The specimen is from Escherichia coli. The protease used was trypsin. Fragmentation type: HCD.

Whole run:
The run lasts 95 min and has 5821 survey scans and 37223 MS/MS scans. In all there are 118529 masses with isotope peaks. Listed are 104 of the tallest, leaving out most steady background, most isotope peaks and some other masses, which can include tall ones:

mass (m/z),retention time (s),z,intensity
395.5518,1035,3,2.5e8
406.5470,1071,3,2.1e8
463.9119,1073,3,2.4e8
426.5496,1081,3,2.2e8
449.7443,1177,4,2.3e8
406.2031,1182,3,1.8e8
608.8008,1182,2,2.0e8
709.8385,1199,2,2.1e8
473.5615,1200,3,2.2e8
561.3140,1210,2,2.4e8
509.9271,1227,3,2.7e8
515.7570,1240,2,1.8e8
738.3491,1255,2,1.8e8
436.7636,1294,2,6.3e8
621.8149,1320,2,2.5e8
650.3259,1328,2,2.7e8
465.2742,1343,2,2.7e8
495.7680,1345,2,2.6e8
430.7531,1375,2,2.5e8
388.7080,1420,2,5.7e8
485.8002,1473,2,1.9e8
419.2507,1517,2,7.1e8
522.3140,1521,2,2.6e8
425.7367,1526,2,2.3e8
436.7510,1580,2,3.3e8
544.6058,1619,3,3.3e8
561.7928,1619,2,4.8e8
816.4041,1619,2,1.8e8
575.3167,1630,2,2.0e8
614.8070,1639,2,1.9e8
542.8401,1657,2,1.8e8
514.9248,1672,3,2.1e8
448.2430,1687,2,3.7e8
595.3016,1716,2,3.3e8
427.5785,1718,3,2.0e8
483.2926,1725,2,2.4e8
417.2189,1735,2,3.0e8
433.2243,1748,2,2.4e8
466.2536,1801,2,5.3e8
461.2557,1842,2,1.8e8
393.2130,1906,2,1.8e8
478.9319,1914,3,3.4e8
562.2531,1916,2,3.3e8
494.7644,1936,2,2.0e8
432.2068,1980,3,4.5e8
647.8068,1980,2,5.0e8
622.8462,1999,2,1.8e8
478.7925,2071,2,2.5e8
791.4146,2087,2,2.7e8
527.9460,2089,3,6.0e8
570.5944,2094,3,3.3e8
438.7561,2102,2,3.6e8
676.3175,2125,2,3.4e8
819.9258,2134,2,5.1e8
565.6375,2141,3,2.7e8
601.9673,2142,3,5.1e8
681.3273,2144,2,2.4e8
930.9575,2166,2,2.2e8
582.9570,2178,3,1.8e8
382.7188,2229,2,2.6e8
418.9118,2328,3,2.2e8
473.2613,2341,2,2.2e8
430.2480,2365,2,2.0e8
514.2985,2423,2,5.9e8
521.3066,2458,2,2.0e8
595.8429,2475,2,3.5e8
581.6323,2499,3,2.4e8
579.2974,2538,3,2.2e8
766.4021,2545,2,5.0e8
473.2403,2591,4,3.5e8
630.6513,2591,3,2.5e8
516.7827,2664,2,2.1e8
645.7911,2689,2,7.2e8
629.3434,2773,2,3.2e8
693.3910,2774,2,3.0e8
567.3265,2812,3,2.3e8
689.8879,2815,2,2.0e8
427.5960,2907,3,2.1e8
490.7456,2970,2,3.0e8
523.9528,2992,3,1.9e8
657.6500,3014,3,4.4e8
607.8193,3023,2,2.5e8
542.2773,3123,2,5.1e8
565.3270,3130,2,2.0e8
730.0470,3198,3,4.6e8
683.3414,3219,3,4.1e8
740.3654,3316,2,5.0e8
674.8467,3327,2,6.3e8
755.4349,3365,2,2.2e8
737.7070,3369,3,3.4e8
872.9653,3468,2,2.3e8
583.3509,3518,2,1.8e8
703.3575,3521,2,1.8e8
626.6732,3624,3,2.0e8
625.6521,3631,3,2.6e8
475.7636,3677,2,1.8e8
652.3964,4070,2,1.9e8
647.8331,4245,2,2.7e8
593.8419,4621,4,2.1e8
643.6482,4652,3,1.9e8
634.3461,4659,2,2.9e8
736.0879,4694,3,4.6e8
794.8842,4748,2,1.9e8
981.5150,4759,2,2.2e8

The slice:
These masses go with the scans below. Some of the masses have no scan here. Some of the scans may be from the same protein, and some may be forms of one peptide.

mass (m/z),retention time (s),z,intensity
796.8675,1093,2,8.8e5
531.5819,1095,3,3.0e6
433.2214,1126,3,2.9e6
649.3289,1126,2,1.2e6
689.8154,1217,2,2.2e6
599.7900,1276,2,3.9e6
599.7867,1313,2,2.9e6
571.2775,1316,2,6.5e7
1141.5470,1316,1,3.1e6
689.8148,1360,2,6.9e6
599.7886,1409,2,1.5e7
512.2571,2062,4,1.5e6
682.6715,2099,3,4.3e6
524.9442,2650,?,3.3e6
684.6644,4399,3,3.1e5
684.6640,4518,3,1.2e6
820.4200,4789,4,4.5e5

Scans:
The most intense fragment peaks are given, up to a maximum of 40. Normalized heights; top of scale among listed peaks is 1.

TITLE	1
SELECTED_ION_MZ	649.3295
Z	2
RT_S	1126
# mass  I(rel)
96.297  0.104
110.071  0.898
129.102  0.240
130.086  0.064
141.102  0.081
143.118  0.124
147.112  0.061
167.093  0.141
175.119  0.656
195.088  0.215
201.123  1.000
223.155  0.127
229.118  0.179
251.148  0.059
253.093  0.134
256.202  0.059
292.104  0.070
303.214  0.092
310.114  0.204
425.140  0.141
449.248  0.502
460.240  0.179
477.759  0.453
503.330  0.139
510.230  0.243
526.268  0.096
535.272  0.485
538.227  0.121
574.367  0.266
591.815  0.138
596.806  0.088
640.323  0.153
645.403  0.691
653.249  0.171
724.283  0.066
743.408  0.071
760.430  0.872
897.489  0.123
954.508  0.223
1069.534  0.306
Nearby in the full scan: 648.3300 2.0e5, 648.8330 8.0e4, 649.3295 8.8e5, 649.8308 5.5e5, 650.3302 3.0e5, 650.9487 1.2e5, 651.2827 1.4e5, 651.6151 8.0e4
Sequence: DIDGHDAASIKR, 99%
From: Transketolase 1 (tktA, P27302)
Peak labels:
H immonium 110.071
int. GH-CO 167.093
y1 175.119
int. GH 195.088
a2 201.123
b2 229.118
int. HD 253.093
y2 303.214
int. DGH 310.114
int. DGHD 425.140
y8++ 449.248
y9++ 477.759
y4 503.330
a5 510.230
y10-H2O++ 526.268
y10++ 535.272
b5 538.227
y5 574.367
y11++ 591.815
p-H2O++ 640.323
y6 645.403
b6 653.249
b7 724.283
y7-NH3 743.408
y7 760.430
y8 897.489
y9 954.508
y10 1069.534

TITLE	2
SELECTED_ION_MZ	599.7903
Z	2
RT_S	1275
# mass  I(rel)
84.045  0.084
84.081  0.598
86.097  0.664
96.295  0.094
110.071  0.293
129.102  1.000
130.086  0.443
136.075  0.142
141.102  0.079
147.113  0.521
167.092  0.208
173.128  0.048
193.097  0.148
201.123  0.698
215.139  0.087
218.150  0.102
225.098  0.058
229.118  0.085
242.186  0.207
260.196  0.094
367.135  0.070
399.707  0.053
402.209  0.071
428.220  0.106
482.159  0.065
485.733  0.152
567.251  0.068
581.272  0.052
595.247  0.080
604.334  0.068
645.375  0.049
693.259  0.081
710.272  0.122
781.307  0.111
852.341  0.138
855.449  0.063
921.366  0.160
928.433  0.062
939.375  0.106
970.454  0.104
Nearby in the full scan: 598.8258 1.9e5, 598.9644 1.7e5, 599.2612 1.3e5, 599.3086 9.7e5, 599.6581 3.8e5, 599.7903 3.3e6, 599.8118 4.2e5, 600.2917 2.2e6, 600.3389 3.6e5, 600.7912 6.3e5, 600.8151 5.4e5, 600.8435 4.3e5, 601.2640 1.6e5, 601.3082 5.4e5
Compared with scan 1, the neutral mass is about 99.08 Da lighter. The peaks in common include scan 1's b2. Moved by the same mass, divided by the ion's charge: that scan's y8++ to 399.707 (y7++ here), y9++ to 428.220 (y8++ here), y10 to 970.454 (y9 here), y10++ to 485.733 (y9++ here).
Sequence: DIDGH[Carbamidomethyl]DAASIK, 70%
From: Transketolase 1 (tktA, P27302), if the peptide is right
Peak labels:
K-NH3 immonium 84.081
L/I immonium 86.097
H immonium 110.071
y1-H2O 129.102
y1-NH3 130.086
y1 147.113
a2 201.123
b2 229.118
y2-H2O 242.186
y2 260.196
int. DGH[Carbamidomethyl] 367.135
y7++ 399.707
y8++ 428.220
int. DGH[Carbamidomethyl]D 482.159
y9++ 485.733
a5 567.251
b5 595.247
y6 604.334
b6 710.272
b7 781.307
b8 852.341
b9-H2O 921.366
b9 939.375
y9 970.454

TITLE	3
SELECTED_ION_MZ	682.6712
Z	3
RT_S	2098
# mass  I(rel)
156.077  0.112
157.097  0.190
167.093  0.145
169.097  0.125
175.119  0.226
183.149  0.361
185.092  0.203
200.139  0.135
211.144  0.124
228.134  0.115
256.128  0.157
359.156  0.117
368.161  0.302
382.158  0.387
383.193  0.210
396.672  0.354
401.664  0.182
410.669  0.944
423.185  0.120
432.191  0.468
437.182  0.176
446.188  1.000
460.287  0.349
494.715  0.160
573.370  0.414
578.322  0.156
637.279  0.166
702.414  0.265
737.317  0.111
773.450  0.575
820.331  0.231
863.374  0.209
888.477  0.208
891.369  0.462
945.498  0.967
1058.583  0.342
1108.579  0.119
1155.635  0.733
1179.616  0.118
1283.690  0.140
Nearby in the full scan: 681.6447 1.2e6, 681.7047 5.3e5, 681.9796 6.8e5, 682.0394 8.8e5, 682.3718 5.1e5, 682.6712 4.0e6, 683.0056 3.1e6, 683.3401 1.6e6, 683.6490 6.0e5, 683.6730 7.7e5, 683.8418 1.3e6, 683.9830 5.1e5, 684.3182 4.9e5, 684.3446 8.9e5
Sequence: [Carbamidomethyl]-AGTHDSHGAPLGDAEIALTR, 40%; or AGTH[Carbamidomethyl]DSHGAPLGDAEIALTR, 15%; or AGTHDSH[Carbamidomethyl]GAPLGDAEIALTR, 15%
From: Transketolase 1 (tktA, P27302), if the peptide is right
Peak labels for the first candidate:
int. AP 169.097
y1 175.119
int. PL-CO 183.149
int. PL 211.144
b7++ 382.158
int. PLGD 383.193
b8-H2O++ 401.664
b8++ 410.669
b9-H2O++ 437.182
b9++ 446.188
y4 460.287
b10++ 494.715
y5 573.370
y11++ 578.322
b13++ 637.279
y6 702.414
b15++ 737.317
y7 773.450
b8 820.331
a9 863.374
y8 888.477
b9 891.369
y9 945.498
y10 1058.583
y11 1155.635
y13 1283.690

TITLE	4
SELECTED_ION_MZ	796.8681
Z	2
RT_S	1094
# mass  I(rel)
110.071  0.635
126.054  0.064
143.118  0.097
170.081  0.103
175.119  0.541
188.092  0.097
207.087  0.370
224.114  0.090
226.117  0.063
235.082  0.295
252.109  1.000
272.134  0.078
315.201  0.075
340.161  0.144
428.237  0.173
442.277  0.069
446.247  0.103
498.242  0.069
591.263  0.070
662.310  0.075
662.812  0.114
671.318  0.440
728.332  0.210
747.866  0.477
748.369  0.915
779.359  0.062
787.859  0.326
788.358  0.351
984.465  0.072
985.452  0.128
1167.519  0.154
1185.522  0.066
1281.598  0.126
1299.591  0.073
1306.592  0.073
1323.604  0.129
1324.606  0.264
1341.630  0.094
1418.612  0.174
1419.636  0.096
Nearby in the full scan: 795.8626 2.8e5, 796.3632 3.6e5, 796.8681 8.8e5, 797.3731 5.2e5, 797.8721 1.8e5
Sequence: HNPQNPSWADRDR, 90%
From: Transketolase 1 (tktA, P27302)
Peak labels:
H immonium 110.071
y1 175.119
a2 224.114
int. PQ 226.117
b2-NH3 235.082
b2 252.109
y2-H2O 272.134
int. NPQ 340.161
y3-H2O 428.237
y3 446.247
b5 591.263
y11-H2O++ 662.310
y11-H2O++ isotope 662.812
y11++ 671.318
y12++ 728.332
p-H2O++ 787.859
p-NH3++ 788.358
y8-H2O 984.465
y8-NH3 985.452
y11-NH3 1324.606
y11 1341.630
b12 1418.612

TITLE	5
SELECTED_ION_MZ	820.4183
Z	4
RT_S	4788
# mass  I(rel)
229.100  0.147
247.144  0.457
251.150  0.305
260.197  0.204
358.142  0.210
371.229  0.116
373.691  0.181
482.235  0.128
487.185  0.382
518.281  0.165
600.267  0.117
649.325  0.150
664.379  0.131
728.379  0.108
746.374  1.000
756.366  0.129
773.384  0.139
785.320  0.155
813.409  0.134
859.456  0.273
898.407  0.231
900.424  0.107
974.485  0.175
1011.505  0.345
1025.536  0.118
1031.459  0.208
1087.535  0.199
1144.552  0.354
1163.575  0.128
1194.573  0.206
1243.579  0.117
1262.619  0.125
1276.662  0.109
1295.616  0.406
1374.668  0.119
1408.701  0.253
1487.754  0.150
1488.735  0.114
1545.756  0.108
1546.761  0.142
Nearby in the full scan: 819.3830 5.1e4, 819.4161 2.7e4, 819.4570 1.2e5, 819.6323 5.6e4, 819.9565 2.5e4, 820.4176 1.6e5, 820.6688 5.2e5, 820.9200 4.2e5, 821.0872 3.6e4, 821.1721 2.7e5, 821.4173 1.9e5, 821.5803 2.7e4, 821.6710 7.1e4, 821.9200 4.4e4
Sequence: FVLSN[Deamidated]GHGSMLIYSLLHLTGYDLPMEELK, 90%
From: Transketolase 1 (tktA, P27302)
Peak labels:
int. PM 229.100
b2 247.144
int. LH 251.150
y2 260.197
int. PME 358.142
y3-H2O 371.229
y6++ 373.691
int. PMEE 487.185
y4 518.281
int. PMEEL 600.267
y5 649.325
y6 746.374
b7 756.366
y13++ 773.384
y7 859.456
b9 900.424
y8 974.485
b10 1031.459
b11 1144.552
y10 1194.573
y11 1295.616
y12 1408.701
y13 1545.756
y13 isotope 1546.761

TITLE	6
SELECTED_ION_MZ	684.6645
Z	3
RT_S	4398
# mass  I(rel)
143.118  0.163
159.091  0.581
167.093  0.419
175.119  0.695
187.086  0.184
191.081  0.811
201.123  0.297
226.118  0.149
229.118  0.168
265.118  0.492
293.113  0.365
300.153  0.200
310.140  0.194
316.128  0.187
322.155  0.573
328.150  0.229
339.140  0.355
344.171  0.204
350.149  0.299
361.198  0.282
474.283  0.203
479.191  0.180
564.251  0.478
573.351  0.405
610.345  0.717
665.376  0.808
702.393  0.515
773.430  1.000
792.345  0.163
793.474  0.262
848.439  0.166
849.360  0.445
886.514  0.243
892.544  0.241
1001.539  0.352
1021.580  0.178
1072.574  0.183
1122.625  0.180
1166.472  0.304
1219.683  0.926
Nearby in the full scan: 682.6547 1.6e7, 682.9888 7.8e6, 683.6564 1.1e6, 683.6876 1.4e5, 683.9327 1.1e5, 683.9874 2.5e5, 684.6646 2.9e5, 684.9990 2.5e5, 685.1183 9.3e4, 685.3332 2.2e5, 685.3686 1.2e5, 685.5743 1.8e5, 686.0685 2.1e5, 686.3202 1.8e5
Sequence: [Carbamidomethyl]-SGHPGAPMGMADIAEVLWR, 55%; or SGH[Carbamidomethyl]PGAPMGMADIAEVLWR, 20%
From: Transketolase 1 (tktA, P27302), if the peptide is right
Peak labels for the first candidate:
W immonium 159.091
y1 175.119
int. DI-CO 201.123
int. PGA 226.118
int. DI 229.118
int. ADI 300.153
b3 339.140
y2-NH3 344.171
y2 361.198
y3 474.283
b6 564.251
y4 573.351
y5 702.393
y6 773.430
b8 792.345
b9 849.360
y7 886.514
y8 1001.539
y9 1072.574
b12 1166.472

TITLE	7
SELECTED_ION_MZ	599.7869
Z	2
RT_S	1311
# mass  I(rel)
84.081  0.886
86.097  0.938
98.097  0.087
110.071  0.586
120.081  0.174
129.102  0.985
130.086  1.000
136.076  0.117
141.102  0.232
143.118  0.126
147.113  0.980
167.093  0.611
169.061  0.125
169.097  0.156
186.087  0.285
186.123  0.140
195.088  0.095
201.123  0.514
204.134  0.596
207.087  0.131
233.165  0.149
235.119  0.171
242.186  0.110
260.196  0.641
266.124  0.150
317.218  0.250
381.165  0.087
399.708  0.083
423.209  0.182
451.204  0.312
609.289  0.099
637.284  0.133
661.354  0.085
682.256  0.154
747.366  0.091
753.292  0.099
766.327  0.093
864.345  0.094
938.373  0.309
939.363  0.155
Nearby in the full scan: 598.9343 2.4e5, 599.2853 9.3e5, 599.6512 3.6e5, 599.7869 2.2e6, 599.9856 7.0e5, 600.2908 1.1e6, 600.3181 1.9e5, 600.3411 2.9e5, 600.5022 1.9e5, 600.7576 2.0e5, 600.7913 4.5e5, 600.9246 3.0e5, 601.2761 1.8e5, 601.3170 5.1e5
Sequence: [Carbamidomethyl]-DIDGHDAASIK, 15%; or DIDGHD[Carbamidomethyl]AASIK, 10%; or DIDGH[Carbamidomethyl]DAASIK, 10%
From: Transketolase 1 (tktA, P27302), if the peptide is right
Peak labels for the first candidate:
K-NH3 immonium 84.081
L/I immonium 86.097
H immonium 110.071
y1-H2O 129.102
y1-NH3 130.086
y1 147.113
y2-H2O 242.186
y2 260.196
y8++ 399.708
b9 939.363

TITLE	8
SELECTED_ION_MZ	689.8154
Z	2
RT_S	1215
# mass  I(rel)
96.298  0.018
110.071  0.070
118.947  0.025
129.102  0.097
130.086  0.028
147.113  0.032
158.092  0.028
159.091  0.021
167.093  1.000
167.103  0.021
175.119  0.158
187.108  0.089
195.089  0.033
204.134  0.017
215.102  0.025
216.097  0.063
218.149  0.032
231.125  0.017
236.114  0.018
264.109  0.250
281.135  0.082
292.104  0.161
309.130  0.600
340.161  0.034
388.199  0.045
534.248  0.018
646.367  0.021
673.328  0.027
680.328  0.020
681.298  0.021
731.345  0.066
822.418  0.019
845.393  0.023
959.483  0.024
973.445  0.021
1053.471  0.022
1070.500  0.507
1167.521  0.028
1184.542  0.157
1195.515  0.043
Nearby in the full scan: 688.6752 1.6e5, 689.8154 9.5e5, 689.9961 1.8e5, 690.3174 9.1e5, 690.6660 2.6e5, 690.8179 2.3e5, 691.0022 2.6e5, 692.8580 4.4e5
Sequence: H[Carbamidomethyl]NPQNPSWADR, 50%; or [Carbamidomethyl]-HNPQNPSWADR, 40%
From: Transketolase 1 (tktA, P27302)
Peak labels for the first candidate:
H immonium 110.071
y1-NH3 158.092
W immonium 159.091
a1 167.093
y1 175.119
a2 281.135
b2-NH3 292.104
b2 309.130
int. NPQ 340.161
p-NH3++ 681.298
y6 731.345
y7 845.393
y8 973.445
y9-NH3 1053.471
y9 1070.500
y10-NH3 1167.521
y10 1184.542

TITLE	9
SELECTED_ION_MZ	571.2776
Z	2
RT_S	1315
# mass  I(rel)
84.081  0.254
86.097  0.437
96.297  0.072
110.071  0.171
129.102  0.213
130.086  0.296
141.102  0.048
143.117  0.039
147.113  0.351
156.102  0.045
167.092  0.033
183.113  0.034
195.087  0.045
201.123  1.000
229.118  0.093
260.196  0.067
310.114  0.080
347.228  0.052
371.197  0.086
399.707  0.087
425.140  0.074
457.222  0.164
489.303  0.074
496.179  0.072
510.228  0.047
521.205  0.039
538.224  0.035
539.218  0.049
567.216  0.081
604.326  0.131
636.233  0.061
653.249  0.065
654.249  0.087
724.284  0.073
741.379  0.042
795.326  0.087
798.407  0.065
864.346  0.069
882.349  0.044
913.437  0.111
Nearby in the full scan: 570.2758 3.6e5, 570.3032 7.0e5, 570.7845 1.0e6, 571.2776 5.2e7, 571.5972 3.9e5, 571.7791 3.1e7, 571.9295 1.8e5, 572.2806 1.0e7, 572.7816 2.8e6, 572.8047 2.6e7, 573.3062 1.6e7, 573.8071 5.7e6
Against scan 1, this peptide measures about 156.10 Da lighter. Recurring here: scan 1's b2, b5, b6 and b7. Shifted by that mass: that scan's y2 to 147.113 (y1 here), y4 to 347.228 (y3 here), y6 to 489.303 (y5 here), y7 to 604.326 (y6 here), y8 to 741.379 (y7 here).
Sequence: DIDGHDAASIK, 99%
From: Transketolase 1 (tktA, P27302)
Peak labels:
K-NH3 immonium 84.081
L/I immonium 86.097
H immonium 110.071
y1-H2O 129.102
y1-NH3 130.086
y1 147.113
int. GH-CO 167.092
int. GH 195.087
a2 201.123
b2 229.118
y2 260.196
int. DGH 310.114
y3 347.228
y7++ 371.197
y8++ 399.707
int. DGHD 425.140
y9++ 457.222
y5 489.303
a5 510.228
b5 538.224
y6 604.326
b6 653.249
b7 724.284
y7 741.379
b8 795.326
y8 798.407
b9-H2O 864.346
b9 882.349
y9 913.437

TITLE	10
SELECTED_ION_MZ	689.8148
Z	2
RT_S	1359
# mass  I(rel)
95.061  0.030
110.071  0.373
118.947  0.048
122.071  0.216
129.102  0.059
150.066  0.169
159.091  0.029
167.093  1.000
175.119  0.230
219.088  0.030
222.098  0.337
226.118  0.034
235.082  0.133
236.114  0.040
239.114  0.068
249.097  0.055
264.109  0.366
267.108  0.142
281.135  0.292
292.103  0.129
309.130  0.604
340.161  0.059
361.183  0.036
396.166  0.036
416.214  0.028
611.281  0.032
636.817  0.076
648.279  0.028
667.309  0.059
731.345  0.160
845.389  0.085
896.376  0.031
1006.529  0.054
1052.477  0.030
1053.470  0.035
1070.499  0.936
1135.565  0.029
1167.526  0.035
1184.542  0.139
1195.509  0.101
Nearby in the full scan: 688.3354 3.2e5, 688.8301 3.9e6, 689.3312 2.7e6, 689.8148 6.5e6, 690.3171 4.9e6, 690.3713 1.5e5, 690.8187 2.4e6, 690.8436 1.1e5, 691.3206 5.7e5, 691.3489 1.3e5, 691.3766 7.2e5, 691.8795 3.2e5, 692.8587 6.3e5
Sequence: H[Carbamidomethyl]NPQNPSWADR, 65%; or [Carbamidomethyl]-HNPQNPSWADR, 20%
From: Transketolase 1 (tktA, P27302)
Peak labels for the first candidate:
H immonium 110.071
W immonium 159.091
a1 167.093
y1 175.119
int. PQ 226.118
a2 281.135
b2-NH3 292.103
b2 309.130
int. NPQ 340.161
y3 361.183
b5 648.279
y6 731.345
y7 845.389
y9-NH3 1053.470
y9 1070.499
y10-NH3 1167.526
y10 1184.542

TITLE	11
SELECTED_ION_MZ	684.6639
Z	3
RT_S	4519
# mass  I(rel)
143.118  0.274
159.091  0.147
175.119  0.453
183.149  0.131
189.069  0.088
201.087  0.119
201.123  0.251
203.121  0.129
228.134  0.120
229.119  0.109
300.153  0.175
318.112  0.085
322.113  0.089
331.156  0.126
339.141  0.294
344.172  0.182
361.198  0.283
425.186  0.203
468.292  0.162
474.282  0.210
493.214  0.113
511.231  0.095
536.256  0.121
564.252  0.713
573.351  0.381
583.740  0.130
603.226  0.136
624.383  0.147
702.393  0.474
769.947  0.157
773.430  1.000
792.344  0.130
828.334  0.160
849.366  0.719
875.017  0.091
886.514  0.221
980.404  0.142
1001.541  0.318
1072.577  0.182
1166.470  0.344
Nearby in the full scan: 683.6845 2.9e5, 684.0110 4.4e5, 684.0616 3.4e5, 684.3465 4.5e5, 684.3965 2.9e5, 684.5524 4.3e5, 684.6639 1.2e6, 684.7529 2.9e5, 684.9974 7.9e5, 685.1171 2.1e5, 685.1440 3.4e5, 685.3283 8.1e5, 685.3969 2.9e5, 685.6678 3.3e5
Sequence: [Carbamidomethyl]-SGHPGAPMGMADIAEVLWR, 60%; or SGH[Carbamidomethyl]PGAPMGMADIAEVLWR, 10%
From: Transketolase 1 (tktA, P27302), if the peptide is right
Peak labels for the first candidate:
W immonium 159.091
y1 175.119
int. MG 189.069
int. AE 201.087
int. DI-CO 201.123
int. DI 229.119
int. ADI 300.153
int. MAD 318.112
b7++ 331.156
b3 339.141
y2-NH3 344.172
y2 361.198
b9++ 425.186
y3 474.282
b5 493.214
int. PGAPMG 511.231
a6 536.256
b6 564.252
y4 573.351
b12++ 583.740
int. PMGMAD 603.226
y5 702.393
y6 773.430
b8 792.344
b9 849.366
y7 886.514
b10 980.404
y8 1001.541
y9 1072.577
b12 1166.470

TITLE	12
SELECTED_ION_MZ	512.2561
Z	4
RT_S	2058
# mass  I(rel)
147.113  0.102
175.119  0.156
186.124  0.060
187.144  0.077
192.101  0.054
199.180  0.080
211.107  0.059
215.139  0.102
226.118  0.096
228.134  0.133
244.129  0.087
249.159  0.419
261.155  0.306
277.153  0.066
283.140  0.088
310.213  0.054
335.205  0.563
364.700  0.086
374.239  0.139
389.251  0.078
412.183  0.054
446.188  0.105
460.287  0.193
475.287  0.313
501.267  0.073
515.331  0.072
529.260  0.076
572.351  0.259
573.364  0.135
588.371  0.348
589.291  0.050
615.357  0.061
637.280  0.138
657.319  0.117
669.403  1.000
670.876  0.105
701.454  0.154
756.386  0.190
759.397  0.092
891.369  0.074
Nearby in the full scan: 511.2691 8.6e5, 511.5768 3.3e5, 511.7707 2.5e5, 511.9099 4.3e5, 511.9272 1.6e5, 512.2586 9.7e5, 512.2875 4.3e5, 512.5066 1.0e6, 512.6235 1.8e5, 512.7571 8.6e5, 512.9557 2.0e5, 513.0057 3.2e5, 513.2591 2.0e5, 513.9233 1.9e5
Sequence: [Carbamidomethyl]-AGTHDSHGAPLGDAEIALTR, 15%; or AGTHDSH[Carbamidomethyl]GAPLGDAEIALTR, 10%; or AGTH[Carbamidomethyl]DSHGAPLGDAEIALTR, 10%
From: Transketolase 1 (tktA, P27302), if the peptide is right
Peak labels for the first candidate:
y1 175.119
y3-H2O++ 186.124
y3 389.251
b9++ 446.188
y4 460.287
b13++ 637.280
b9 891.369

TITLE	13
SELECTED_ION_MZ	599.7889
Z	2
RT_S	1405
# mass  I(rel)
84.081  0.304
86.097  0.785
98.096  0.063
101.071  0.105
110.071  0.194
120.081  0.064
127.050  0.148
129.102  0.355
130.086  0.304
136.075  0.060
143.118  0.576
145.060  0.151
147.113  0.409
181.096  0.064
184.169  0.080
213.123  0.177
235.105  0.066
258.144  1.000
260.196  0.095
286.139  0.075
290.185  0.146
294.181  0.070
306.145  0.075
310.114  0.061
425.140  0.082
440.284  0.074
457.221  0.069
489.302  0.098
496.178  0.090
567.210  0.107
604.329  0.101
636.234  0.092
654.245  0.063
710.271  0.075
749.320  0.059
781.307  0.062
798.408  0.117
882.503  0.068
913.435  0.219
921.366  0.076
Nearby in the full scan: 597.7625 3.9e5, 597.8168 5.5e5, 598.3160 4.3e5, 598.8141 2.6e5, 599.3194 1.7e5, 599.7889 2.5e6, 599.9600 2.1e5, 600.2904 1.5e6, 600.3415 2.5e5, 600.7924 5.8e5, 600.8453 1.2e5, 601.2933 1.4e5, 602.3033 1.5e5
Relative to scan 9, this peptide measures about 57.02 Da heavier. The peaks in common include scan 9's y1, y2, y5, y6, y8, y9 and y9++. Moved by the same mass: that scan's b2 to 286.139, b6 to 710.271, b7 to 781.307.
Sequence: [Carbamidomethyl]-DIDGHDAASIK, 65%; or D[Carbamidomethyl]IDGHDAASIK, 5%
From: Transketolase 1 (tktA, P27302), if the peptide is right
Peak labels for the first candidate:
K-NH3 immonium 84.081
L/I immonium 86.097
H immonium 110.071
y1-H2O 129.102
y1-NH3 130.086
a1 145.060
y1 147.113
a2 258.144
y2 260.196
b2 286.139
int. DGH 310.114
int. DGHD 425.140
y9++ 457.221
y5 489.302
y6 604.329
b6 710.271
b7 781.307
y8 798.408
y9 913.435
b9-H2O 921.366

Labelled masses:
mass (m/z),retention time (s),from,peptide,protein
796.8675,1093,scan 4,HNPQNPSWADRDR,tktA
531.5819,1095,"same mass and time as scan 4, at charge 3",HNPQNPSWADRDR,tktA
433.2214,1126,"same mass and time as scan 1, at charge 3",DIDGHDAASIKR,tktA
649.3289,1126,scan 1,DIDGHDAASIKR,tktA
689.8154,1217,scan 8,H[Carbamidomethyl]NPQNPSWADR (site uncertain),tktA
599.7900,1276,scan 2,DIDGH[Carbamidomethyl]DAASIK (uncertain),"tktA, if the peptide is right"
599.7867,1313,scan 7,[Carbamidomethyl]-DIDGHDAASIK (only a guess),"tktA, if the peptide is right"
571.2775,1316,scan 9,DIDGHDAASIK,tktA
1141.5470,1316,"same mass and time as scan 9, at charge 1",DIDGHDAASIK,tktA
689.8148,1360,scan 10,H[Carbamidomethyl]NPQNPSWADR (site uncertain),tktA
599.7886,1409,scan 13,[Carbamidomethyl]-DIDGHDAASIK (uncertain),"tktA, if the peptide is right"
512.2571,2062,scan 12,[Carbamidomethyl]-AGTHDSHGAPLGDAEIALTR (only a guess),"tktA, if the peptide is right"
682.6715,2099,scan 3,[Carbamidomethyl]-AGTHDSHGAPLGDAEIALTR (only a guess),"tktA, if the peptide is right"
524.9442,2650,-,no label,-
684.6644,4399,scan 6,[Carbamidomethyl]-SGHPGAPMGMADIAEVLWR (uncertain),"tktA, if the peptide is right"
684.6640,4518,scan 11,[Carbamidomethyl]-SGHPGAPMGMADIAEVLWR (uncertain),"tktA, if the peptide is right"
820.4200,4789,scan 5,FVLSN[Deamidated]GHGSMLIYSLLHLTGYDLPMEELK,tktA

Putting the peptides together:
- Scans 1, 4, 5, 8, 9 and 10: 5 peptides of Transketolase 1 (tktA, P27302). These scans cover residues 47-88 and 215-226 of its 663 residues. Scans 2, 3, 6, 7, 11, 12 and 13 may belong here too.